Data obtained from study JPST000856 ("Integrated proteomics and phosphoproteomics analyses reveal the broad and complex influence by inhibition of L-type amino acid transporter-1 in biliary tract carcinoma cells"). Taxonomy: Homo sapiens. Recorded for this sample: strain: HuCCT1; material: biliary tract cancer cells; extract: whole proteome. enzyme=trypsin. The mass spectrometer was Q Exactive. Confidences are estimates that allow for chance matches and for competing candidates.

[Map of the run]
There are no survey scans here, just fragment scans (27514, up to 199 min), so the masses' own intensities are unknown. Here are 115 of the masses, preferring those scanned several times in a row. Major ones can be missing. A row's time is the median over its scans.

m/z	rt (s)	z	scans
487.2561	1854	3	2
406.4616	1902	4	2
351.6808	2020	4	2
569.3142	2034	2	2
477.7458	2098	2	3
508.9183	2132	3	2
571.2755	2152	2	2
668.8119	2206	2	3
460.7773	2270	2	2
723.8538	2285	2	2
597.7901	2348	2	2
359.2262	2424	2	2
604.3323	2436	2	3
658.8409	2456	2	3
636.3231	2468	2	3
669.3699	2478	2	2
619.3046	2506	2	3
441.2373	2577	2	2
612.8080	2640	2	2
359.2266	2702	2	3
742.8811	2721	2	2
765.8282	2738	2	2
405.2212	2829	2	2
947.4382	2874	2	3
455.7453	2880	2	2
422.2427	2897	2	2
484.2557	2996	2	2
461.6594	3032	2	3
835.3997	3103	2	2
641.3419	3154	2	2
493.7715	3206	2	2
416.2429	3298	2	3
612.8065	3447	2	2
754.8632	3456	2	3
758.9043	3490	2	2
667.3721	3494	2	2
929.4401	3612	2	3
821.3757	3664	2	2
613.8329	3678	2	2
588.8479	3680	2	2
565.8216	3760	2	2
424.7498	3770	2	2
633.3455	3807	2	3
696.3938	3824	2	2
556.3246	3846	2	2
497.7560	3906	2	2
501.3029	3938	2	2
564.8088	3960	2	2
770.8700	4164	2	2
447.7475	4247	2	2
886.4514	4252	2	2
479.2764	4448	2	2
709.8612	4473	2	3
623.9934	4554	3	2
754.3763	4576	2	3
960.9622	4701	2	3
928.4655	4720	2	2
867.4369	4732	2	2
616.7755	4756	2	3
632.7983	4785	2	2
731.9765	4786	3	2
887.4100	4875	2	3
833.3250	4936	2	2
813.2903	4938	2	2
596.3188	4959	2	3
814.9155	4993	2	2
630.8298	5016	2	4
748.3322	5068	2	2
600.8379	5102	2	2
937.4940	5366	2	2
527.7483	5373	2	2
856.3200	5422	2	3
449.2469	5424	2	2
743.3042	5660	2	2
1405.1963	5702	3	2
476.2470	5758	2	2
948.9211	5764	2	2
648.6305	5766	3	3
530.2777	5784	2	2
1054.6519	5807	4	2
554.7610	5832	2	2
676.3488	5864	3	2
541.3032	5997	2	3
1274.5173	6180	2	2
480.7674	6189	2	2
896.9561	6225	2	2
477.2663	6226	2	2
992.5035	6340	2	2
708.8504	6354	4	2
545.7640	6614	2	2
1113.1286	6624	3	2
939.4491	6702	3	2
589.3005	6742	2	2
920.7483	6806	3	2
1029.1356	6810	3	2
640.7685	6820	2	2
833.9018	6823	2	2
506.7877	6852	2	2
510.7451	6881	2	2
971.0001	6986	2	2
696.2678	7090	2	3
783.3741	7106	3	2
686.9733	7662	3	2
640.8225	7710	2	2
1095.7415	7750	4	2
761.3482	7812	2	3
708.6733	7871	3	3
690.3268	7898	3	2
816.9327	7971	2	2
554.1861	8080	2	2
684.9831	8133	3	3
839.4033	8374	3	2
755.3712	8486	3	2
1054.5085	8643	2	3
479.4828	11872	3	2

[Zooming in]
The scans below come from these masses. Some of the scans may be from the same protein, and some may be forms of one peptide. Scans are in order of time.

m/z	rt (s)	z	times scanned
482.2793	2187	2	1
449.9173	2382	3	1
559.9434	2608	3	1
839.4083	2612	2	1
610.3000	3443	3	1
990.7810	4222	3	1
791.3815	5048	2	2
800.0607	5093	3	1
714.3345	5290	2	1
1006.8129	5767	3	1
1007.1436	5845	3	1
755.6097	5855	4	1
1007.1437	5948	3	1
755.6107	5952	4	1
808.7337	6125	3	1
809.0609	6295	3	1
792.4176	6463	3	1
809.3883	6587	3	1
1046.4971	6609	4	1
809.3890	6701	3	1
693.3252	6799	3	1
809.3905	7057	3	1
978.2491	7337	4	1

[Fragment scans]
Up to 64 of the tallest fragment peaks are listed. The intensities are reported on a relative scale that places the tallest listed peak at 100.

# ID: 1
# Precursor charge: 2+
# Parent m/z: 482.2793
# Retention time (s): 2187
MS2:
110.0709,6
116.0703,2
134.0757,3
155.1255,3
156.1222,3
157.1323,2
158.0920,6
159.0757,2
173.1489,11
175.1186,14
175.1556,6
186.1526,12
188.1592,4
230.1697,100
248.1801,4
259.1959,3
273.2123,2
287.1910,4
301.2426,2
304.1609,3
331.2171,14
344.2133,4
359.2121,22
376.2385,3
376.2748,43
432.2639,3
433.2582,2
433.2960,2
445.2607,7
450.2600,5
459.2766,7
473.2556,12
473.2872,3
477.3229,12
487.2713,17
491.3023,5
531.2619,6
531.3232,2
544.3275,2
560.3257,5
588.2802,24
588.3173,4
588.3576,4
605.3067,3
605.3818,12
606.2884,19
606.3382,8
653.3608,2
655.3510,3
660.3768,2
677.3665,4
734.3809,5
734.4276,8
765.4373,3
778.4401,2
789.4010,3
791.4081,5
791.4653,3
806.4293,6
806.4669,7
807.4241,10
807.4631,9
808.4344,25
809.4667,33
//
Shortlist:
1) [+229.1629]-GASSTRR | 0.85
Source protein: Hairy/enhancer-of-split related with YRPW motif-like protein (HEYL, Q9NQ87)
Peaks accounted for: 158.0920 = y1-NH3+, 175.1186 = y1+, 230.1697 = intact tag, 259.1959 = a1+, 287.1910 = b1+, 331.2171 = y2+, 432.2639 = y3+, 445.2607 = b3+, 588.3173 = y5-H2O+, 606.3382 = y5+, 677.3665 = y6+

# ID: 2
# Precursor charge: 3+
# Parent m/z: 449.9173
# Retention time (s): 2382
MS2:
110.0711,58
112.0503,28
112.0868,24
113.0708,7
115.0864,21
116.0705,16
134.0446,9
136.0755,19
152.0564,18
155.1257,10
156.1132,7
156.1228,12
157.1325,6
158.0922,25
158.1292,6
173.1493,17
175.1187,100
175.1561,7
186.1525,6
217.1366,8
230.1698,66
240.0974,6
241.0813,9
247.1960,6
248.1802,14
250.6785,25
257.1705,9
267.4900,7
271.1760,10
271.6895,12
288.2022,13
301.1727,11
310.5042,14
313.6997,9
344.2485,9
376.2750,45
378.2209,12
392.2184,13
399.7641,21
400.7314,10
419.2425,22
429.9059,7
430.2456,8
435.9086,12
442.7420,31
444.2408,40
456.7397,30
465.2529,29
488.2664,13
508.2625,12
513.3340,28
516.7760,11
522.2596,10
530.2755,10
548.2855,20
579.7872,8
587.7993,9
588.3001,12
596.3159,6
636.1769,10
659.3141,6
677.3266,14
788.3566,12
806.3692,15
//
Shortlist:
1) [+229.1629]-RREEEMIR | 0.99
Source protein: Paraspeckle component 1 (PSPC1, Q8WXF1)
Peaks accounted for: 112.0868 = immonium R-NH3, 158.0922 = y1-NH3+, 175.1187 = y1+, 230.1698 = intact tag, 271.1760 = y2-NH3+, 271.6895 = b2++, 288.2022 = y2+, 392.2184 = b4-NH3++, 400.7314 = b4++, 419.2425 = y3+, 444.2408 = parent-NH3+++, 456.7397 = b5-NH3++, 465.2529 = b5++, 522.2596 = b6-NH3++, 530.2755 = y4-H2O+, 548.2855 = y4+, 659.3141 = y5-H2O+, 677.3266 = y5+, 788.3566 = y6-H2O+, 806.3692 = y6+

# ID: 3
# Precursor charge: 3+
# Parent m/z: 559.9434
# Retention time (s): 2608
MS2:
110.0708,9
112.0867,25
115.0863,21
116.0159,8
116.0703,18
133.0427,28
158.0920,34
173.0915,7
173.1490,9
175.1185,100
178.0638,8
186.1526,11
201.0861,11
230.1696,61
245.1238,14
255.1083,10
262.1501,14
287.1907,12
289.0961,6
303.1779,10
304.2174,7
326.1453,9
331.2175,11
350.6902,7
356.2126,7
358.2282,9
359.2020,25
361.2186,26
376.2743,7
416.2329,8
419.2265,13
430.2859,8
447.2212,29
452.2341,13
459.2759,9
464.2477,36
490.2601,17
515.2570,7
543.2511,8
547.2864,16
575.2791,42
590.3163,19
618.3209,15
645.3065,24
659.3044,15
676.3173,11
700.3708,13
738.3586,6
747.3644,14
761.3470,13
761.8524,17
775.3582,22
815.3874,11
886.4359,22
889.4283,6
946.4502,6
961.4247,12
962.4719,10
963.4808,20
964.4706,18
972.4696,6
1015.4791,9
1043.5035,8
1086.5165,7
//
Shortlist:
1) [+229.1629]-GC[+57.0215]QAEADRAEVSR | 0.99
Source protein: RRP12-like protein (RRP12, Q5JTH9)
Peaks accounted for: 112.0867 = immonium R-NH3, 133.0427 = immonium C(cam), 158.0920 = y1-NH3+, 173.0915 = int. AE-CO, 175.1185 = y1+, 201.0861 = int. AE, 230.1696 = intact tag, 245.1238 = y2-NH3+, 262.1501 = y2+, 287.1907 = b1+, 289.0961 = int. C[+57.0215]Q, 350.6902 = y6-NH3++, 359.2020 = y6++, 361.2186 = y3+, 419.2265 = a2+, 447.2212 = b2+, 452.2341 = y8++, 490.2601 = y4+, 547.2864 = a3+, 575.2791 = b3+, 659.3044 = b10++, 700.3708 = y6-NH3+, 747.3644 = a5+, 775.3582 = b5+, 886.4359 = y8-NH3+, 961.4247 = b7+, 1015.4791 = y9-NH3+, 1086.5165 = y10-NH3+

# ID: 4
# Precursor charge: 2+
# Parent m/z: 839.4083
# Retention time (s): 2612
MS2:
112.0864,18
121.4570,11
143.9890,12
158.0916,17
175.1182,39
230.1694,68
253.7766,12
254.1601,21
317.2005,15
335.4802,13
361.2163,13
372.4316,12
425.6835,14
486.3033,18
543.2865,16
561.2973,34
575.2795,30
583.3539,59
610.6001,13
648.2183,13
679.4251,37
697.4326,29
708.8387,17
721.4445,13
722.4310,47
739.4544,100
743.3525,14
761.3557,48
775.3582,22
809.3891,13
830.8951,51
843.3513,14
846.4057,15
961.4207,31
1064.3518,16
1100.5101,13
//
The same neutral mass as scan 3, at another charge and at about the same time. The peaks in common include scan 3's b3+, b5+, b7+, y1+ and y3+.
Shortlist:
1) [+229.1629]-GC[+57.0215]QAEADRAEVSR | 0.90
Source protein: RRP12-like protein (RRP12, Q5JTH9)
Peaks accounted for: 112.0864 = immonium R-NH3, 158.0916 = y1-NH3+, 175.1182 = y1+, 230.1694 = intact tag, 361.2163 = y3+, 543.2865 = y5-H2O+, 561.2973 = y5+, 575.2795 = b3+, 708.8387 = b11++, 743.3525 = b12-H2O++, 775.3582 = b5+, 830.8951 = parent-NH3++, 961.4207 = b7+

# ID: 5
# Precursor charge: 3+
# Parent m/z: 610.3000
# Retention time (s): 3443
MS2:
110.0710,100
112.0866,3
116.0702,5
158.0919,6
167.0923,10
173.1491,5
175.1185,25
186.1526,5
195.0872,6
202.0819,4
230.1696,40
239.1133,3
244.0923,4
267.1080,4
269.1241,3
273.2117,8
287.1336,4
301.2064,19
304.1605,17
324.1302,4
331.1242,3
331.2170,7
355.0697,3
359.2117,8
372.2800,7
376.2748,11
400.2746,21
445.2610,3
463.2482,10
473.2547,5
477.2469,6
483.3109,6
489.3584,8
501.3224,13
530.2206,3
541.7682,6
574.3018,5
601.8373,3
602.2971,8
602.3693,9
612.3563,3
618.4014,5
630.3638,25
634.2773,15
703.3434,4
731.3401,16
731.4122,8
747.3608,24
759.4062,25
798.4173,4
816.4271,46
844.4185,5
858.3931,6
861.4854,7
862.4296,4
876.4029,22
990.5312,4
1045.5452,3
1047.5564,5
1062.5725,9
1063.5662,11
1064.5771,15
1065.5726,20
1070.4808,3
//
Shortlist:
1) [+229.1629]-AVTEQ[+0.9840]GHELSNEER | 0.99
Source protein: 14-3-3 protein beta/alpha (YWHAB, P31946)
Peaks accounted for: 110.0710 = immonium H, 112.0866 = immonium R-NH3, 158.0919 = y1-NH3+, 167.0923 = int. GH-CO, 175.1185 = y1+, 195.0872 = int. GH, 202.0819 = int. SN, 230.1696 = intact tag, 239.1133 = int. HE-CO, 244.0923 = int. NE, 267.1080 = int. HE, 273.2117 = a1+, 287.1336 = y2-NH3+, 301.2064 = b1+, 304.1605 = y2+, 324.1302 = int. Q[+0.9840]GH, 331.1242 = int. SNE, 372.2800 = a2+, 400.2746 = b2+, 477.2469 = b7++, 483.3109 = b3-H2O+, 501.3224 = b3+, 530.2206 = y4-NH3+, 541.7682 = b8++, 602.3693 = a4+, 612.3563 = b4-H2O+, 630.3638 = b4+, 634.2773 = y5+, 731.4122 = a5+, 747.3608 = y6+, 759.4062 = b5+, 798.4173 = b6-H2O+, 816.4271 = b6+, 858.3931 = y7-H2O+, 876.4029 = y7+, 1070.4808 = y9+

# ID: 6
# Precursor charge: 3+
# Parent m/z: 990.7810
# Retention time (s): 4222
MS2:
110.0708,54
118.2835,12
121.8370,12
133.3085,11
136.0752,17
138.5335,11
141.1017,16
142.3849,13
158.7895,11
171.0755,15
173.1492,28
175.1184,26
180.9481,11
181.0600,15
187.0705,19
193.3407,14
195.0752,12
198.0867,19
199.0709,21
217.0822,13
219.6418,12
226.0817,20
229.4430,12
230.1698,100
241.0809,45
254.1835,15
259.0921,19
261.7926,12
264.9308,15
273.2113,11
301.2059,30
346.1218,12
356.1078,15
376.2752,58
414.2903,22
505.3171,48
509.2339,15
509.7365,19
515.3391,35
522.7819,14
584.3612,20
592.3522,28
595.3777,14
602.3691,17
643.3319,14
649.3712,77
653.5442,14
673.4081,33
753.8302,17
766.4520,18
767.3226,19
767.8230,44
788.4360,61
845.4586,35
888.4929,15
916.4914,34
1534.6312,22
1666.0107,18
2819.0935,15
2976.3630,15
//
Shortlist:
1) [+229.1629]-ALTSADGASEEQSQN[+0.9840]DEDNQ[+0.9840]GSEK[+229.1629] | 0.10
2) [+229.1629]-ALTSADGASEEQSQ[+0.9840]N[+0.9840]DEDNQGSEK[+229.1629] | 0.10
3) [+229.1629]-ALTSADGASEEQ[+0.9840]SQN[+0.9840]DEDNQGSEK[+229.1629] | 0.10
4) [+229.1629]-ALTSADGASEEQSQN[+0.9840]DEDN[+0.9840]QGSEK[+229.1629] | 0.10
The site of the modification is ambiguous.
Source protein: Small ribosomal subunit protein mS27 (MRPS27, Q92552), if the peptide is right
Fragments explained for the leading candidate: 230.1698 = intact tag, 273.2113 = a1+, 301.2059 = b1+, 346.1218 = int. SEE, 376.2752 = y1+, 414.2903 = b2+, 505.3171 = y2+, 515.3391 = b3+, 584.3612 = b4-H2O+, 592.3522 = y3+, 602.3691 = b4+, 649.3712 = y4+, 673.4081 = b5+, 788.4360 = b6+, 845.4586 = b7+, 888.4929 = a8+, 916.4914 = b8+

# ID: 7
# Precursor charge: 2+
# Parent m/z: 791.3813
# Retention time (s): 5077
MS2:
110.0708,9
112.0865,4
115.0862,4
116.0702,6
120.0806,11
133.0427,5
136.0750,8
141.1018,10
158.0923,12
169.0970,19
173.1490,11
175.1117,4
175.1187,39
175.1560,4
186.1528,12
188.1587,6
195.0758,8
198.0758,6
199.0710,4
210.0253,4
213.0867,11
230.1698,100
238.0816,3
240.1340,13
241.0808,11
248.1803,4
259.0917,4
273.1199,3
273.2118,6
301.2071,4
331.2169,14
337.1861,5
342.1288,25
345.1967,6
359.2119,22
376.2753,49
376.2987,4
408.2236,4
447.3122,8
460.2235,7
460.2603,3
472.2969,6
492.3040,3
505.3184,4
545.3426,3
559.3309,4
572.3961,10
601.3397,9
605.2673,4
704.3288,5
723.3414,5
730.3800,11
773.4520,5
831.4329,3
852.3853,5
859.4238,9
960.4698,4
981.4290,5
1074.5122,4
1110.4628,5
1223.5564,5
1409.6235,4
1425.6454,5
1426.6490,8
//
Shortlist:
1) [+229.1629]-ELEEETNAFN[+0.9840]R | 0.99
Source protein: Septin-8 (SEPTIN8, Q92599)
Peaks accounted for: 112.0865 = immonium R-NH3, 120.0806 = immonium F, 158.0923 = y1-NH3+, 175.1187 = y1+, 230.1698 = intact tag, 273.1199 = y2-NH3+, 331.2169 = a1+, 359.2119 = b1+, 472.2969 = b2+, 601.3397 = b3+, 605.2673 = y5-NH3+, 723.3414 = y6+, 730.3800 = b4+, 831.4329 = a5+, 852.3853 = y7+, 859.4238 = b5+, 960.4698 = b6+, 981.4290 = y8+, 1074.5122 = b7+, 1110.4628 = y9+, 1223.5564 = y10+

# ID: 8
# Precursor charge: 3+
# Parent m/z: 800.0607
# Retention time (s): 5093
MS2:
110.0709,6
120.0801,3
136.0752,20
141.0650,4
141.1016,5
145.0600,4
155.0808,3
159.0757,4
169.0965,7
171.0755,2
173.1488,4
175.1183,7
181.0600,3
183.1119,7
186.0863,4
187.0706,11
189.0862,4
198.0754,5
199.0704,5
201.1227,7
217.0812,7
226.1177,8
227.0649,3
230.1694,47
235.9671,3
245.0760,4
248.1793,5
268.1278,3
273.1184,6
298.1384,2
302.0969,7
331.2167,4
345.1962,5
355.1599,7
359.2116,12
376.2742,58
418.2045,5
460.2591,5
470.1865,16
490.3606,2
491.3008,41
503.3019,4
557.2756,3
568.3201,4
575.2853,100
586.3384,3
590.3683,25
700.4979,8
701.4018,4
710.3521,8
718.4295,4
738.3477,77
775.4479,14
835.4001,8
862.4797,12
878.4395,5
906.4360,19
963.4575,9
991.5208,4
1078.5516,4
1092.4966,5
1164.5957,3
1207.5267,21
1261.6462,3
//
Shortlist:
1) [+229.1629]-ETDYPAGEDLSESGQVDK[+229.1629] | 0.99
Source protein: C-Jun-amino-terminal kinase-interacting protein 4 (SPAG9, O60271)
Peaks accounted for: 136.0752 = immonium Y, 141.1016 = int. PA-CO, 145.0600 = int. SG, 159.0757 = int. GE-CO, 169.0965 = int. PA, 183.1119 = int. LS-H2O, 186.0863 = int. GQ, 187.0706 = int. GE, 189.0862 = int. TD-CO, 199.0704 = int. TD-H2O, 201.1227 = int. LS, 217.0812 = int. TD, 226.1177 = int. PAG, 227.0649 = int. ED-H2O, 230.1694 = intact tag, 245.0760 = int. ED, 273.1184 = int. SGQ, 302.0969 = int. GED, 331.2167 = a1+, 355.1599 = int. PAGE, 359.2116 = b1+, 376.2742 = y1+, 460.2591 = b2+, 470.1865 = int. PAGED, 491.3008 = y2+, 557.2756 = b3-H2O+, 575.2853 = b3+, 590.3683 = y3+, 701.4018 = y4-NH3+, 710.3521 = a4+, 718.4295 = y4+, 738.3477 = b4+, 775.4479 = y5+, 835.4001 = b5+, 862.4797 = y6+, 878.4395 = a6+, 906.4360 = b6+, 963.4575 = b7+, 991.5208 = y7+, 1078.5516 = y8+, 1092.4966 = b8+, 1207.5267 = b9+

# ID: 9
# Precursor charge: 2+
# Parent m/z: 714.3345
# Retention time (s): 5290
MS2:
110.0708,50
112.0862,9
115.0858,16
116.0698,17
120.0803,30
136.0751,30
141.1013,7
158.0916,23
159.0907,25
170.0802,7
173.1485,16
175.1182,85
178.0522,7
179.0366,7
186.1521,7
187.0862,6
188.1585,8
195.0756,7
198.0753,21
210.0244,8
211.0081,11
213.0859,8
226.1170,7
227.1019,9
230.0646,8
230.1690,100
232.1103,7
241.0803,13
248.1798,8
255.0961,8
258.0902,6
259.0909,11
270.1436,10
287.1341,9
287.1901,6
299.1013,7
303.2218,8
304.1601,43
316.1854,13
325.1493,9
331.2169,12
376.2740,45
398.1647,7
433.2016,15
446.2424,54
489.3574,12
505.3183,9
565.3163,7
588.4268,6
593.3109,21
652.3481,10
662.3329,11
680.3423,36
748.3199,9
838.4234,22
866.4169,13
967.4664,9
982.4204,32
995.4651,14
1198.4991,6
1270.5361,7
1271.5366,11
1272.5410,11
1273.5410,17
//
Shortlist:
1) [+229.1629]-TDFSWEEER | 0.99
Source protein: Small ribosomal subunit protein mS27 (MRPS27, Q92552)
Peaks accounted for: 112.0862 = immonium R-NH3, 120.0803 = immonium F, 158.0916 = y1-NH3+, 159.0907 = immonium W, 175.1182 = y1+, 230.1690 = intact tag, 241.0803 = int. EE-H2O, 259.0909 = int. EE, 287.1341 = y2-NH3+, 303.2218 = a1+, 304.1601 = y2+, 331.2169 = b1+, 433.2016 = y3+, 446.2424 = b2+, 565.3163 = a3+, 593.3109 = b3+, 652.3481 = a4+, 662.3329 = b4-H2O+, 680.3423 = b4+, 748.3199 = y5+, 838.4234 = a5+, 866.4169 = b5+, 967.4664 = a6+, 982.4204 = y7+, 995.4651 = b6+

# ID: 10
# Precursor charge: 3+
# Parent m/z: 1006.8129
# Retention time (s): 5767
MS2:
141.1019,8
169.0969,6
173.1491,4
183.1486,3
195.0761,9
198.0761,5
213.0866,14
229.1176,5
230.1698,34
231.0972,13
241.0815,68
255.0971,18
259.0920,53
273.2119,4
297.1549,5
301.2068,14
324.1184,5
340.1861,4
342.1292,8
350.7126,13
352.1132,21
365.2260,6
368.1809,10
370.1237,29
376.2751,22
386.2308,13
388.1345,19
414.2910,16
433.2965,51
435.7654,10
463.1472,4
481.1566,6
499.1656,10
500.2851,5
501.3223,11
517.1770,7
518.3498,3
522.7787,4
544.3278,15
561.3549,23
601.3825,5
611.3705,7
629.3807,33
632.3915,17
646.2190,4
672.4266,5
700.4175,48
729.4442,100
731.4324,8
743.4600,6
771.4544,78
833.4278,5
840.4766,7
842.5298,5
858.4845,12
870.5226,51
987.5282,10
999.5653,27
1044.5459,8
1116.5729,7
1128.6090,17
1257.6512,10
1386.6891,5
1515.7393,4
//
Shortlist:
1) [+229.1629]-ALSQAAVEEEEEEEEEEEPAQGK[+229.1629] | 0.99
Source protein: RRP12-like protein (RRP12, Q5JTH9)
Peaks accounted for: 141.1019 = int. PA-CO, 169.0969 = int. PA, 229.1176 = int. VE, 230.1698 = intact tag, 231.0972 = int. EE-CO, 241.0815 = int. EE-H2O, 259.0920 = int. EE, 273.2119 = a1+, 297.1549 = int. PAQ, 301.2068 = b1+, 365.2260 = y5++, 370.1237 = int. EEE-H2O, 376.2751 = y1+, 388.1345 = int. EEE, 414.2910 = b2+, 433.2965 = y2+, 501.3223 = b3+, 517.1770 = int. EEEE, 544.3278 = y3-NH3+, 561.3549 = y3+, 601.3825 = a4+, 611.3705 = b4-H2O+, 629.3807 = b4+, 632.3915 = y4+, 672.4266 = a5+, 700.4175 = b5+, 729.4442 = y5+, 743.4600 = a6+, 771.4544 = b6+, 840.4766 = y6-H2O+, 842.5298 = a7+, 858.4845 = y6+, 870.5226 = b7+, 987.5282 = y7+, 999.5653 = b8+, 1116.5729 = y8+, 1128.6090 = b9+, 1257.6512 = b10+, 1386.6891 = b11+, 1515.7393 = b12+

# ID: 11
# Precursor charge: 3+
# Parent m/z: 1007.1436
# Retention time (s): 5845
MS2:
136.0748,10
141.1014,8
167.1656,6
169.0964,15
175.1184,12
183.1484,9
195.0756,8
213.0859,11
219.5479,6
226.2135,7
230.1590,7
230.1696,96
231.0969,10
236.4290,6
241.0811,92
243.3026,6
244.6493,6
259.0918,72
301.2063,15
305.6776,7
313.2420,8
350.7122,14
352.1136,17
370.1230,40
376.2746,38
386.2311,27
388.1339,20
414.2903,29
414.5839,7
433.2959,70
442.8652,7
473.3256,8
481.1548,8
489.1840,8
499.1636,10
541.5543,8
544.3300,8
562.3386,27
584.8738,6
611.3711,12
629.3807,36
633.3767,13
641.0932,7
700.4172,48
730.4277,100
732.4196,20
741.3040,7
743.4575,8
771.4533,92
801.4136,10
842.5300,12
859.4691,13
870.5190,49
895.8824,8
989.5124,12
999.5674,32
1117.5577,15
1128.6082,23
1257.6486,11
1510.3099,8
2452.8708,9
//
Compared with scan 10, this peptide measures about 0.99 Da heavier. The peaks in common include that scan's b5+, b6+, b7+, b8+, b9+, b10+, y1+ and y2+. Shifted by that mass: scan 10's y3+ to 562.3386, y4+ to 633.3767, y5+ to 730.4277, y6+ to 859.4691, y8+ to 1117.5577.
Shortlist:
1) [+229.1629]-ALSQAAVEEEEEEEEEEEPAQ[+0.9840]GK[+229.1629] | 0.99
Source protein: RRP12-like protein (RRP12, Q5JTH9)
Peaks accounted for: 141.1014 = int. PA-CO, 169.0964 = int. PA, 230.1696 = intact tag, 231.0969 = int. EE-CO, 241.0811 = int. EE-H2O, 259.0918 = int. EE, 301.2063 = b1+, 370.1230 = int. EEE-H2O, 376.2746 = y1+, 388.1339 = int. EEE, 414.2903 = b2+, 433.2959 = y2+, 473.3256 = a3+, 544.3300 = y3-H2O+, 562.3386 = y3+, 611.3711 = b4-H2O+, 629.3807 = b4+, 633.3767 = y4+, 700.4172 = b5+, 730.4277 = y5+, 743.4575 = a6+, 771.4533 = b6+, 842.5300 = a7+, 859.4691 = y6+, 870.5190 = b7+, 999.5674 = b8+, 1117.5577 = y8+, 1128.6082 = b9+, 1257.6486 = b10+

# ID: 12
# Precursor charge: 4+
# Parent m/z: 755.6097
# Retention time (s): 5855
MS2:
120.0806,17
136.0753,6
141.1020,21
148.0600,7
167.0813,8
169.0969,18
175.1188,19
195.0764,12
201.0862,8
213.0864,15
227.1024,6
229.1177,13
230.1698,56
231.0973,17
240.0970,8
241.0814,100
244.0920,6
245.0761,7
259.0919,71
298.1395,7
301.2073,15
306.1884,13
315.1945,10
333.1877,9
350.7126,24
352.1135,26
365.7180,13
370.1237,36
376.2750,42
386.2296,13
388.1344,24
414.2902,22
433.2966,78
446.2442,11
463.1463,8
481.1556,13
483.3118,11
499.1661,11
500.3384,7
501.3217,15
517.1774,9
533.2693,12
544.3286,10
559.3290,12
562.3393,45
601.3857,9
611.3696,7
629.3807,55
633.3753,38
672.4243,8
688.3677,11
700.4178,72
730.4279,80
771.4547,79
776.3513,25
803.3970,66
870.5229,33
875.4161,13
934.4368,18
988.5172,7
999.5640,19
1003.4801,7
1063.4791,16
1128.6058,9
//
The same neutral mass as scan 11, in a different charge state and at about the same time. Recurring here: scan 11's b7+, b8+, b9+, y1+, y2+, y3+, y4+ and y5+.
Shortlist:
1) [+229.1629]-ALSQAAVEEEEEEEEEEEPAQ[+0.9840]GK[+229.1629] | 0.99
Source protein: RRP12-like protein (RRP12, Q5JTH9)
Peaks accounted for: 141.1020 = int. PA-CO, 169.0969 = int. PA, 201.0862 = int. AQ[+0.9840], 227.1024 = int. EP, 229.1177 = int. VE, 230.1698 = intact tag, 231.0973 = int. EE-CO, 241.0814 = int. EE-H2O, 259.0919 = int. EE, 298.1395 = int. EPA, 301.2073 = b1+, 365.7180 = y5++, 370.1237 = int. EEE-H2O, 376.2750 = y1+, 388.1344 = int. EEE, 414.2902 = b2+, 433.2966 = y2+, 483.3118 = b3-H2O+, 501.3217 = b3+, 517.1774 = int. EEEE, 544.3286 = y3-H2O+, 562.3393 = y3+, 601.3857 = a4+, 611.3696 = b4-H2O+, 629.3807 = b4+, 633.3753 = y4+, 672.4243 = a5+, 700.4178 = b5+, 730.4279 = y5+, 771.4547 = b6+, 870.5229 = b7+, 988.5172 = y7+, 999.5640 = b8+, 1128.6058 = b9+

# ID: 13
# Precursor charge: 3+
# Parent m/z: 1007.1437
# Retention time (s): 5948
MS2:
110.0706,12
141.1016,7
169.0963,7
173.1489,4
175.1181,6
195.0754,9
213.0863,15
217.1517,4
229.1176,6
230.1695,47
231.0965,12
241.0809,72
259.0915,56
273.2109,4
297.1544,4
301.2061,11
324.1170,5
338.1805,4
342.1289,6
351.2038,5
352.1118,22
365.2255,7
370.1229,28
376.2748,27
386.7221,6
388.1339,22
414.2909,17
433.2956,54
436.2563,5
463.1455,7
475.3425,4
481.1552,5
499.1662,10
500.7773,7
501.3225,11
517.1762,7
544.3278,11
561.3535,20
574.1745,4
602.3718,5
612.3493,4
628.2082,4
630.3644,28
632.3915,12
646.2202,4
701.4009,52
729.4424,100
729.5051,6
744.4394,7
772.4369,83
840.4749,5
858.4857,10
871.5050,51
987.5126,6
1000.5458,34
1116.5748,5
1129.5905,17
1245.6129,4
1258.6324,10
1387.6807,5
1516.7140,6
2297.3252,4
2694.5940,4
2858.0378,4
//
Same precursor as scan 11, but 2 min later. A modification may sit on another residue here, which would move the fragments between the two sites. Recurring here: scan 11's b1+, b2+, y1+ and y2+.
Shortlist:
1) [+229.1629]-ALSQ[+0.9840]AAVEEEEEEEEEEEPAQGK[+229.1629] | 0.99
Source protein: RRP12-like protein (RRP12, Q5JTH9)
Peaks accounted for: 141.1016 = int. PA-CO, 169.0963 = int. PA, 217.1517 = y2++, 229.1176 = int. VE, 230.1695 = intact tag, 231.0965 = int. EE-CO, 241.0809 = int. EE-H2O, 259.0915 = int. EE, 273.2109 = a1+, 297.1544 = int. PAQ, 301.2061 = b1+, 365.2255 = y5++, 370.1229 = int. EEE-H2O, 376.2748 = y1+, 388.1339 = int. EEE, 414.2909 = b2+, 433.2956 = y2+, 501.3225 = b3+, 517.1762 = int. EEEE, 544.3278 = y3-NH3+, 561.3535 = y3+, 602.3718 = a4+, 612.3493 = b4-H2O+, 630.3644 = b4+, 632.3915 = y4+, 701.4009 = b5+, 729.4424 = y5+, 744.4394 = a6+, 772.4369 = b6+, 840.4749 = y6-H2O+, 858.4857 = y6+, 871.5050 = b7+, 1000.5458 = b8+, 1116.5748 = y8+, 1129.5905 = b9+, 1245.6129 = y9+, 1258.6324 = b10+, 1387.6807 = b11+, 1516.7140 = b12+

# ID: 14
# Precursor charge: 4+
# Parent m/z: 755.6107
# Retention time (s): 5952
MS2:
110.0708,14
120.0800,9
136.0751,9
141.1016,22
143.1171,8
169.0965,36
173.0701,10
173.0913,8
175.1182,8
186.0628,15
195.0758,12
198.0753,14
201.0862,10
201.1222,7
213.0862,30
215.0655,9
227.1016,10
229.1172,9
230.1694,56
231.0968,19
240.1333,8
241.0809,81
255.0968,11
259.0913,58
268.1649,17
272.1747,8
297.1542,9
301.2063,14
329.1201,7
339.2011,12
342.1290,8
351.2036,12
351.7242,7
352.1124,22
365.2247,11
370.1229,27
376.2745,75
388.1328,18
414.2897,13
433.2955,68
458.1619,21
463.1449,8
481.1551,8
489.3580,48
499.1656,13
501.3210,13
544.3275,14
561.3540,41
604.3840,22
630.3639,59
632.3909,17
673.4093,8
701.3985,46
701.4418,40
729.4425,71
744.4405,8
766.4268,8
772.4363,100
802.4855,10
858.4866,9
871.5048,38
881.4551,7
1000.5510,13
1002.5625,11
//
The same precursor as scan 12, but 2 min later. A modification may sit on another residue here, which would move the fragments between the two sites. Shared peaks include that scan's b1+, b2+, b3+, y1+ and y2+.
Shortlist:
1) [+229.1629]-ALSQ[+0.9840]AAVEEEEEEEEEEEPAQGK[+229.1629] | 0.99
Source protein: RRP12-like protein (RRP12, Q5JTH9)
Peaks accounted for: 141.1016 = int. PA-CO, 169.0965 = int. PA, 173.0913 = int. Q[+0.9840]A-CO, 201.0862 = int. Q[+0.9840]A, 201.1222 = int. LS, 227.1016 = int. EP, 229.1172 = int. VE, 230.1694 = intact tag, 231.0968 = int. EE-CO, 241.0809 = int. EE-H2O, 259.0913 = int. EE, 297.1542 = int. PAQ, 301.2063 = b1+, 365.2247 = y5++, 370.1229 = int. EEE-H2O, 376.2745 = y1+, 388.1328 = int. EEE, 414.2897 = b2+, 433.2955 = y2+, 501.3210 = b3+, 544.3275 = y3-NH3+, 561.3540 = y3+, 630.3639 = b4+, 632.3909 = y4+, 673.4093 = a5+, 701.3985 = b5+, 729.4425 = y5+, 744.4405 = a6+, 772.4363 = b6+, 858.4866 = y6+, 871.5048 = b7+, 1000.5510 = b8+

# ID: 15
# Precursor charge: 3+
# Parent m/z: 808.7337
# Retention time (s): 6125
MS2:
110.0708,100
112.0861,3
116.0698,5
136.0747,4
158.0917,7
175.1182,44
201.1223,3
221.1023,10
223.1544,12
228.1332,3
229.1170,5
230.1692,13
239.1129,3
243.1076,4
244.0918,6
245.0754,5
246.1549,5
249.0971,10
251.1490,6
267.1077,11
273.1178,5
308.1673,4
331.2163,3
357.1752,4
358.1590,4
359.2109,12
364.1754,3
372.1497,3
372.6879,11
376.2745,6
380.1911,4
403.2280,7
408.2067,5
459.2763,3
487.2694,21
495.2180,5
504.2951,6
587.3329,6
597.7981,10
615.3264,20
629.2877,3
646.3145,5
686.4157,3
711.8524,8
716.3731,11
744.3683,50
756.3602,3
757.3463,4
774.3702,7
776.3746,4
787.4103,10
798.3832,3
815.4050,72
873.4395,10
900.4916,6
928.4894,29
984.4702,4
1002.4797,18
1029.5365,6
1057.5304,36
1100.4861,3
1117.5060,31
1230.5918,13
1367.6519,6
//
Shortlist:
1) [+229.1629]-EQQEAIEHIDEVQNEIDR | 0.99
Source protein: Isoform 2 of Protein SET (SET, Q01105-2) (or a close relative)
Peaks accounted for: 110.0708 = immonium H, 112.0861 = immonium R-NH3, 158.0917 = y1-NH3+, 175.1182 = y1+, 201.1223 = int. ID-CO, 223.1544 = int. HI-CO, 228.1332 = int. VQ, 229.1170 = int. ID, 230.1692 = intact tag, 239.1129 = int. EH-CO, 243.1076 = int. QN, 244.0918 = int. NE, 245.0754 = int. DE, 249.0971 = int. EH-H2O, 251.1490 = int. HI, 267.1077 = int. EH, 273.1178 = y2-NH3+, 331.2163 = a1+, 357.1752 = int. EVQ, 358.1590 = int. IDE, 359.2109 = b1+, 372.1497 = int. QNE, 380.1911 = int. IEH, 403.2280 = y3+, 459.2763 = a2+, 487.2694 = b2+, 495.2180 = int. EHID, 587.3329 = a3+, 597.7981 = b8++, 615.3264 = b3+, 629.2877 = y5-NH3+, 646.3145 = y5+, 711.8524 = b10++, 716.3731 = a4+, 744.3683 = b4+, 756.3602 = y6-H2O+, 757.3463 = y6-NH3+, 774.3702 = y6+, 776.3746 = b11++, 787.4103 = a5+, 798.3832 = b5-NH3+, 815.4050 = b5+, 873.4395 = y7+, 900.4916 = a6+, 928.4894 = b6+, 984.4702 = y8-H2O+, 1002.4797 = y8+, 1029.5365 = a7+, 1057.5304 = b7+, 1100.4861 = y9-NH3+, 1117.5060 = y9+, 1230.5918 = y10+, 1367.6519 = y11+

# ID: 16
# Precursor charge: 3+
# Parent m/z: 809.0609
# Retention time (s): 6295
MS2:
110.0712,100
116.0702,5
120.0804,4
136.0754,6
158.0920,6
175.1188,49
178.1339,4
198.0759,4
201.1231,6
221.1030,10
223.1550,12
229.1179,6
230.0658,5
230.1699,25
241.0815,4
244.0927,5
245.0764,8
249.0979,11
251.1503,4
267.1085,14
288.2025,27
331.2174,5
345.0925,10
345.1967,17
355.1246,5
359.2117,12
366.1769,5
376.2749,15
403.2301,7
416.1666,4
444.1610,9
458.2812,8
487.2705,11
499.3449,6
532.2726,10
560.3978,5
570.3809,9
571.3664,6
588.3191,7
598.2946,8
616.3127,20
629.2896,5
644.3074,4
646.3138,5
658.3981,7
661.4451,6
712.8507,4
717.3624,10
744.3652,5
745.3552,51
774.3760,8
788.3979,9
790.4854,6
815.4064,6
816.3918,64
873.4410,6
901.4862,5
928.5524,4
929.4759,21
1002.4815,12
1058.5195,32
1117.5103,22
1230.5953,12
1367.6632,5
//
Against scan 15, the neutral mass is about 0.98 Da heavier. Recurring here: scan 15's y3+, y5+, y6+, y7+, y8+, y9+, y10+ and y11+. Moved by the same mass: that scan's b3+ to 616.3127, b4+ to 745.3552, b5+ to 816.3918, b6+ to 929.4759, b7+ to 1058.5195.
Shortlist:
1) [+229.1629]-EQQ[+0.9840]EAIEHIDEVQNEIDR | 0.95
Source protein: Isoform 2 of Protein SET (SET, Q01105-2) (or a close relative)
Peaks accounted for: 110.0712 = immonium H, 158.0920 = y1-NH3+, 175.1188 = y1+, 201.1231 = int. ID-CO, 223.1550 = int. HI-CO, 229.1179 = int. ID, 230.1699 = intact tag, 244.0927 = int. NE, 245.0764 = int. DE, 249.0979 = int. EH-H2O, 251.1503 = int. HI, 267.1085 = int. EH, 331.2174 = a1+, 359.2117 = b1+, 366.1769 = int. HID, 403.2301 = y3+, 487.2705 = b2+, 532.2726 = y4+, 588.3191 = a3+, 598.2946 = b8++, 616.3127 = b3+, 629.2896 = y5-NH3+, 646.3138 = y5+, 717.3624 = a4+, 745.3552 = b4+, 774.3760 = y6+, 788.3979 = a5+, 816.3918 = b5+, 873.4410 = y7+, 901.4862 = a6+, 929.4759 = b6+, 1002.4815 = y8+, 1058.5195 = b7+, 1117.5103 = y9+, 1230.5953 = y10+, 1367.6632 = y11+

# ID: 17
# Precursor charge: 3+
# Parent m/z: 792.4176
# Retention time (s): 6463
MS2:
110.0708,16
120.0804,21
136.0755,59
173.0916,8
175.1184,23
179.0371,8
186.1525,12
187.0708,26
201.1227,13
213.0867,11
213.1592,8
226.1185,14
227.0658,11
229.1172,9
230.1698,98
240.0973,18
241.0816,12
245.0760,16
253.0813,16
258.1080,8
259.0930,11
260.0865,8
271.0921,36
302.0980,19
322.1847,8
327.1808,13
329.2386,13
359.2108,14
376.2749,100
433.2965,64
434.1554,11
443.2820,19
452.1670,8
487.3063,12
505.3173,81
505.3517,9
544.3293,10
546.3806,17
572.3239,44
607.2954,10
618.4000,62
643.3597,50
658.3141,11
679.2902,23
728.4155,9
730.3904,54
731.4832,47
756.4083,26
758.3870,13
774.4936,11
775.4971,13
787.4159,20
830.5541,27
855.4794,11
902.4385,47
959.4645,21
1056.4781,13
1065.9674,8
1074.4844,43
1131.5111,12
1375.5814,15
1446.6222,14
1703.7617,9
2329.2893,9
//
Shortlist:
1) [+229.1629]-VNEASGDGDGEDAVVILEK[+229.1629] | 0.99
Source protein: m7GpppX diphosphatase (DCPS, Q96C86)
Peaks accounted for: 187.0708 = int. GE, 213.1592 = int. VI, 227.0658 = int. ED-H2O, 230.1698 = intact tag, 245.0760 = int. ED, 260.0865 = int. SGD, 302.0980 = int. DGE, 329.2386 = b1+, 376.2749 = y1+, 443.2820 = b2+, 487.3063 = y2-H2O+, 505.3173 = y2+, 544.3293 = a3+, 572.3239 = b3+, 618.4000 = y3+, 643.3597 = b4+, 730.3904 = b5+, 731.4832 = y4+, 787.4159 = b6+, 830.5541 = y5+, 902.4385 = b7+, 959.4645 = b8+, 1056.4781 = b9-H2O+, 1074.4844 = b9+, 1131.5111 = b10+, 1375.5814 = b12+, 1446.6222 = b13+

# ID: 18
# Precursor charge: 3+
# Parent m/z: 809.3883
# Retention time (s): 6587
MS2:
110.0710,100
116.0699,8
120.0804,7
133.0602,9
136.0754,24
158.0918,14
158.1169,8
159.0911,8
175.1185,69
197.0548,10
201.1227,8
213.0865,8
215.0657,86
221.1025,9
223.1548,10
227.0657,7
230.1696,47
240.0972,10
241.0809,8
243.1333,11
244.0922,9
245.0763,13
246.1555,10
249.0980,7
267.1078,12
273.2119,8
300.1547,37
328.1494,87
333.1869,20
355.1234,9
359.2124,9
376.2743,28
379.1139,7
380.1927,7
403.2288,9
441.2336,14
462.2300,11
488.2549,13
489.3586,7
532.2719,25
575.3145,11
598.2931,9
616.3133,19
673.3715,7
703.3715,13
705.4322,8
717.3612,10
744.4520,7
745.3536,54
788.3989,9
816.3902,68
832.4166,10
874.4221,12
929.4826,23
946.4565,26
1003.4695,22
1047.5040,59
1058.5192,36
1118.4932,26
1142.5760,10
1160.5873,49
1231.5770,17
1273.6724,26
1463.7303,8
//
Against scan 16, the neutral mass is about 0.98 Da heavier. The peaks in common include scan 16's b4+, b5+, b6+, b7+, b8++, y1+, y3+ and y4+. Shifted by that mass: scan 16's b2+ to 488.2549, y7+ to 874.4221, y8+ to 1003.4695, y9+ to 1118.4932, y10+ to 1231.5770.
Shortlist:
1) [+229.1629]-EQ[+0.9840]QEAIEHIDEVQN[+0.9840]EIDR | 0.80
2) [+229.1629]-EQ[+0.9840]QEAIEHIDEVQ[+0.9840]NEIDR | 0.20
The site of the modification is ambiguous.
Source protein: Isoform 2 of Protein SET (SET, Q01105-2) (or a close relative)
Fragments explained for the leading candidate: 110.0710 = immonium H, 158.0918 = y1-NH3+, 175.1185 = y1+, 230.1696 = intact tag, 359.2124 = b1+, 380.1927 = int. IEH, 403.2288 = y3+, 488.2549 = b2+, 532.2719 = y4+, 598.2931 = b8++, 616.3133 = b3+, 717.3612 = a4+, 745.3536 = b4+, 788.3989 = a5+, 816.3902 = b5+, 874.4221 = y7+, 929.4826 = b6+, 1003.4695 = y8+, 1058.5192 = b7+, 1118.4932 = y9+, 1231.5770 = y10+

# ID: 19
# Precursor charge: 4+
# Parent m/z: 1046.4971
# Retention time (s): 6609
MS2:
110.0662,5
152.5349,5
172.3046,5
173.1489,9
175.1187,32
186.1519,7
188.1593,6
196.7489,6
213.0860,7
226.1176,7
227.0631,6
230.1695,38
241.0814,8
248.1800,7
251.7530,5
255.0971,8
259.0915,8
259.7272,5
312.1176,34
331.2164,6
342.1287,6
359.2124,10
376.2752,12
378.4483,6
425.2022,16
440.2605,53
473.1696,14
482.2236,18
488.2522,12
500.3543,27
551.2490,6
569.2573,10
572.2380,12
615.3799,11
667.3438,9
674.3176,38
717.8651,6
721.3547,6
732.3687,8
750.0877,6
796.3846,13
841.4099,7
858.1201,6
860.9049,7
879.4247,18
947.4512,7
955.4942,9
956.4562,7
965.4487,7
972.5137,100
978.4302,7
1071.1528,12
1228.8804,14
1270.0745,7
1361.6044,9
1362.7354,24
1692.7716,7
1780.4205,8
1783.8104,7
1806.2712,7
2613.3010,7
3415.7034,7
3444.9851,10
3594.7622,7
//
Shortlist:
1) [+229.1629]-EEADGNK[+229.1629]MEEEEGAK[+229.1629]GEDEEMADPMEDVIIR | 0.90
Source protein: RRP12-like protein (RRP12, Q5JTH9)
Peaks accounted for: 175.1187 = y1+, 230.1695 = intact tag, 331.2164 = a1+, 359.2124 = b1+, 473.1696 = int. DPME, 488.2522 = b2+, 500.3543 = y4+, 572.2380 = int. PMEDV, 615.3799 = y5+, 667.3438 = b8++, 674.3176 = b4+, 796.3846 = b10++, 860.9049 = b11++, 879.4247 = b18+++, 955.4942 = y8-NH3+, 965.4487 = b20+++, 972.5137 = y8+, 1071.1528 = b23+++

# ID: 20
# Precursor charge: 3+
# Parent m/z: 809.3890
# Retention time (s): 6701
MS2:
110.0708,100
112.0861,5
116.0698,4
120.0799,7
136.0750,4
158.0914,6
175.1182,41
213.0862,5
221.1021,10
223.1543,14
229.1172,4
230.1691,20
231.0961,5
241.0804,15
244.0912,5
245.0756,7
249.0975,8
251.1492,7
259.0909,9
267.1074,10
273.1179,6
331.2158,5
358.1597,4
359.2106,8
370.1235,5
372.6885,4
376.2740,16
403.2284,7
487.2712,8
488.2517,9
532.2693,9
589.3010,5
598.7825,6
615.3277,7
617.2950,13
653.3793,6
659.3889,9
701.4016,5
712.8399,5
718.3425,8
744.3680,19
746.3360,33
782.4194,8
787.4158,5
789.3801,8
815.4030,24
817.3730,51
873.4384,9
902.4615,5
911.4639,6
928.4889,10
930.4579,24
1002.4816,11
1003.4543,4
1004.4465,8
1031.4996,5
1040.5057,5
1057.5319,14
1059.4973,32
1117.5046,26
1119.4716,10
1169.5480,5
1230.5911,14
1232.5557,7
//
Relative to scan 16, this peptide measures about 0.98 Da heavier. Recurring here: that scan's b1+, y1+, y3+, y4+, y7+, y8+, y9+ and y10+. Shifted by that mass: that scan's b2+ to 488.2517, b3+ to 617.2950, b4+ to 746.3360, b5+ to 817.3730, b6+ to 930.4579.
Shortlist:
1) [+229.1629]-EQ[+0.9840]Q[+0.9840]EAIEHIDEVQNEIDR | 0.99
Source protein: Isoform 2 of Protein SET (SET, Q01105-2) (or a close relative)
Peaks accounted for: 110.0708 = immonium H, 112.0861 = immonium R-NH3, 158.0914 = y1-NH3+, 175.1182 = y1+, 223.1543 = int. HI-CO, 229.1172 = int. ID, 230.1691 = intact tag, 231.0961 = int. Q[+0.9840]Q[+0.9840]-CO, 244.0912 = int. NE, 245.0756 = int. DE, 249.0975 = int. EH-H2O, 251.1492 = int. HI, 259.0909 = int. Q[+0.9840]Q[+0.9840], 267.1074 = int. EH, 273.1179 = y2-NH3+, 331.2158 = a1+, 358.1597 = int. IDE, 359.2106 = b1+, 403.2284 = y3+, 488.2517 = b2+, 532.2693 = y4+, 589.3010 = a3+, 598.7825 = b8++, 617.2950 = b3+, 712.8399 = b10++, 718.3425 = a4+, 746.3360 = b4+, 789.3801 = a5+, 817.3730 = b5+, 873.4384 = y7+, 902.4615 = a6+, 930.4579 = b6+, 1002.4816 = y8+, 1003.4543 = b15-H2O++, 1031.4996 = a7+, 1059.4973 = b7+, 1117.5046 = y9+, 1230.5911 = y10+

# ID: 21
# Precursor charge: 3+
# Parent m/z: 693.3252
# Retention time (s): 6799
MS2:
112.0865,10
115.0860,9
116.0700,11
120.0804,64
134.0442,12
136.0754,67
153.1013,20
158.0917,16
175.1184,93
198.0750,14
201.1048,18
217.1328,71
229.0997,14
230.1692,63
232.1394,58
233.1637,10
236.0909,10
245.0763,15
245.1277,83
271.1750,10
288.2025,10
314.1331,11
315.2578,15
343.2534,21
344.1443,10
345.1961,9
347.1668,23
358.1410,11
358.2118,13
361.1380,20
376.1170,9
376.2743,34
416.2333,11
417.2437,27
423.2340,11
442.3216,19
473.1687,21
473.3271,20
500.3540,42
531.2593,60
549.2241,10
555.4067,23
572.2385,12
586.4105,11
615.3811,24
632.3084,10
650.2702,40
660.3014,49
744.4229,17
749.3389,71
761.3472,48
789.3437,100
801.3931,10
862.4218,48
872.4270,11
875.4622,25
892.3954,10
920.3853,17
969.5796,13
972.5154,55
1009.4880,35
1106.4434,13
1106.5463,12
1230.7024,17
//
Against scan 19, the neutral mass is about 2105.01 Da lighter. Shared peaks include scan 19's y1+, y4+, y5+ and y8+.
Shortlist:
1) [+229.1629]-GEDEEMADPMEDVIIR | 0.99
Source protein: RRP12-like protein (RRP12, Q5JTH9)
Peaks accounted for: 112.0865 = immonium R-NH3, 158.0917 = y1-NH3+, 175.1184 = y1+, 230.1692 = intact tag, 271.1750 = y2-NH3+, 288.2025 = y2+, 344.1443 = int. EDV, 358.1410 = int. PME, 376.1170 = int. MED, 416.2333 = b2+, 473.1687 = int. DPME, 500.3540 = y4+, 531.2593 = b3+, 572.2385 = int. PMEDV, 615.3811 = y5+, 632.3084 = a4+, 660.3014 = b4+, 744.4229 = y6+, 761.3472 = a5+, 789.3437 = b5+, 875.4622 = y7+, 892.3954 = a6+, 920.3853 = b6+, 972.5154 = y8+, 1106.4434 = b8+

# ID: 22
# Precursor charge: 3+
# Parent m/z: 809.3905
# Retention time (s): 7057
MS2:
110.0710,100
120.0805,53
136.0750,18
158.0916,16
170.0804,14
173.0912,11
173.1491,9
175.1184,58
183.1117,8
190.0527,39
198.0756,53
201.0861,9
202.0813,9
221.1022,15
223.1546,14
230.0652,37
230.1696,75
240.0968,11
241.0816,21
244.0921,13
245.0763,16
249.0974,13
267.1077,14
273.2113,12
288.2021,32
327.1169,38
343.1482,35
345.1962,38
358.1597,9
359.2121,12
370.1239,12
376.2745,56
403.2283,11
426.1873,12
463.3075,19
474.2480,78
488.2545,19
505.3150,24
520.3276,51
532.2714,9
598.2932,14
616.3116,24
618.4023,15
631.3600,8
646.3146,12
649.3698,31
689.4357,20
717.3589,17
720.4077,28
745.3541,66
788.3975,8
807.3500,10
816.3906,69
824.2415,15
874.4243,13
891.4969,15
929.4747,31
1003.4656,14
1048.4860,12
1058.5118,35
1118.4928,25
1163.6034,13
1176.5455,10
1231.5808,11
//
Same precursor as scan 20, but 6 min later. A modification may sit on another residue here, which would move the fragments between the two sites. Shared peaks include scan 20's b1+, b2+, y1+, y3+ and y4+.
Shortlist:
1) [+229.1629]-EQ[+0.9840]QEAIEHIDEVQ[+0.9840]NEIDR | 0.90
2) [+229.1629]-EQ[+0.9840]QEAIEHIDEVQN[+0.9840]EIDR | 0.05
The site of the modification is ambiguous.
Source protein: Isoform 2 of Protein SET (SET, Q01105-2) (or a close relative)
Fragments explained for the leading candidate: 110.0710 = immonium H, 158.0916 = y1-NH3+, 175.1184 = y1+, 230.1696 = intact tag, 358.1597 = int. IDE, 359.2121 = b1+, 403.2283 = y3+, 488.2545 = b2+, 532.2714 = y4+, 598.2932 = b8++, 616.3116 = b3+, 646.3146 = y5+, 717.3589 = a4+, 745.3541 = b4+, 788.3975 = a5+, 816.3906 = b5+, 874.4243 = y7+, 929.4747 = b6+, 1003.4656 = y8+, 1058.5118 = b7+, 1118.4928 = y9+, 1231.5808 = y10+

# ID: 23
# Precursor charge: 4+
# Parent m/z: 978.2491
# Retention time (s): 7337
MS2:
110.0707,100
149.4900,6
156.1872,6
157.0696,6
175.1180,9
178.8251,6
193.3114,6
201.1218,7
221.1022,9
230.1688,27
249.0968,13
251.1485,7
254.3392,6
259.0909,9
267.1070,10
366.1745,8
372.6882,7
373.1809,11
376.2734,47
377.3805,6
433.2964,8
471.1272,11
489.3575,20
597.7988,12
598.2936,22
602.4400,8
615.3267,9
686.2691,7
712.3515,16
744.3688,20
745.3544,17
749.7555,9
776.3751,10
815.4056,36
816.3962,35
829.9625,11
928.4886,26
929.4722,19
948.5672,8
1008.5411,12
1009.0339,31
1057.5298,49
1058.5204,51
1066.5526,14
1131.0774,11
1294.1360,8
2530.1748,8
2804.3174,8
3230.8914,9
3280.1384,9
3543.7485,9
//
Shortlist:
1) [+229.1629]-EQQEAIEHIDEVQN[+0.9840]EIDRLNEQASEEILK[+229.1629] with an M+1 precursor | 0.70
2) [+229.1629]-EQQEAIEHIDEVQN[+0.9840]EIDRLN[+0.9840]EQASEEILK[+229.1629] | 0.05
The 1 Da shift has two readings: isotope or deamidation.
Source protein: Isoform 2 of Protein SET (SET, Q01105-2) (or a close relative), if the peptide is right
Fragments explained for the leading candidate: 110.0707 = immonium H, 230.1688 = intact tag, 249.0968 = int. EH-H2O, 251.1485 = int. HI, 259.0909 = int. EE, 267.1070 = int. EH, 366.1745 = int. HID, 376.2734 = y1+, 489.3575 = y2+, 597.7988 = b8++, 602.4400 = y3+, 615.3267 = b3+, 744.3688 = b4+, 776.3751 = b11++, 815.4056 = b5+, 829.9625 = y12++, 928.4886 = b6+, 1008.5411 = y15++, 1009.0339 = y15++ isotope, 1057.5298 = b7+

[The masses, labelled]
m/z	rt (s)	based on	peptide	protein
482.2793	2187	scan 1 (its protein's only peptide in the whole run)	[+229.1629]-GASSTRR	HEYL (rests on one peptide)
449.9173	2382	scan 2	[+229.1629]-RREEEMIR	PSPC1
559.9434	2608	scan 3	[+229.1629]-GC[+57.0215]QAEADRAEVSR	RRP12
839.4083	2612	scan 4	[+229.1629]-GC[+57.0215]QAEADRAEVSR	RRP12
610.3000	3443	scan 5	[+229.1629]-AVTEQ[+0.9840]GHELSNEER	YWHAB
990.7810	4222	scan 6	[+229.1629]-ALTSADGASEEQSQN[+0.9840]DEDNQ[+0.9840]GSEK[+229.1629] (only a guess)	MRPS27, if the peptide is right
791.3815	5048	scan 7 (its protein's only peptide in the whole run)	[+229.1629]-ELEEETNAFN[+0.9840]R	SEPTIN8 (rests on one peptide)
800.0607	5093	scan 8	[+229.1629]-ETDYPAGEDLSESGQVDK[+229.1629]	SPAG9
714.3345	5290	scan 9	[+229.1629]-TDFSWEEER	MRPS27
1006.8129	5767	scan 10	[+229.1629]-ALSQAAVEEEEEEEEEEEPAQGK[+229.1629]	RRP12
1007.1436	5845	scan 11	[+229.1629]-ALSQAAVEEEEEEEEEEEPAQ[+0.9840]GK[+229.1629]	RRP12
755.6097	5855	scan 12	[+229.1629]-ALSQAAVEEEEEEEEEEEPAQ[+0.9840]GK[+229.1629]	RRP12
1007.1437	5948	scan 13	[+229.1629]-ALSQ[+0.9840]AAVEEEEEEEEEEEPAQGK[+229.1629]	RRP12
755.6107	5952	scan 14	[+229.1629]-ALSQ[+0.9840]AAVEEEEEEEEEEEPAQGK[+229.1629]	RRP12
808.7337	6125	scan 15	[+229.1629]-EQQEAIEHIDEVQNEIDR	SET (or a close relative)
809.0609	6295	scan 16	[+229.1629]-EQQ[+0.9840]EAIEHIDEVQNEIDR	SET (or a close relative)
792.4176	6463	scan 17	[+229.1629]-VNEASGDGDGEDAVVILEK[+229.1629]	DCPS
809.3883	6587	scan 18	[+229.1629]-EQ[+0.9840]QEAIEHIDEVQN[+0.9840]EIDR (site uncertain)	SET (or a close relative)
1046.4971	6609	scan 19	[+229.1629]-EEADGNK[+229.1629]MEEEEGAK[+229.1629]GEDEEMADPMEDVIIR	RRP12
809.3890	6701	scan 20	[+229.1629]-EQ[+0.9840]Q[+0.9840]EAIEHIDEVQNEIDR	SET (or a close relative)
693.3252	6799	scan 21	[+229.1629]-GEDEEMADPMEDVIIR	RRP12
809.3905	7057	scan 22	[+229.1629]-EQ[+0.9840]QEAIEHIDEVQ[+0.9840]NEIDR (site uncertain)	SET (or a close relative)
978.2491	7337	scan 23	[+229.1629]-EQQEAIEHIDEVQN[+0.9840]EIDRLNEQASEEILK[+229.1629] with an M+1 precursor (uncertain)	SET (or a close relative), if the peptide is right

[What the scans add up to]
- Scans 3, 4, 10, 11, 12, 13, 14, 19 and 21: 4 peptides of RRP12-like protein (RRP12, Q5JTH9). These scans cover residues 672-684, 1047-1069 and 1158-1188 of its 1297 residues.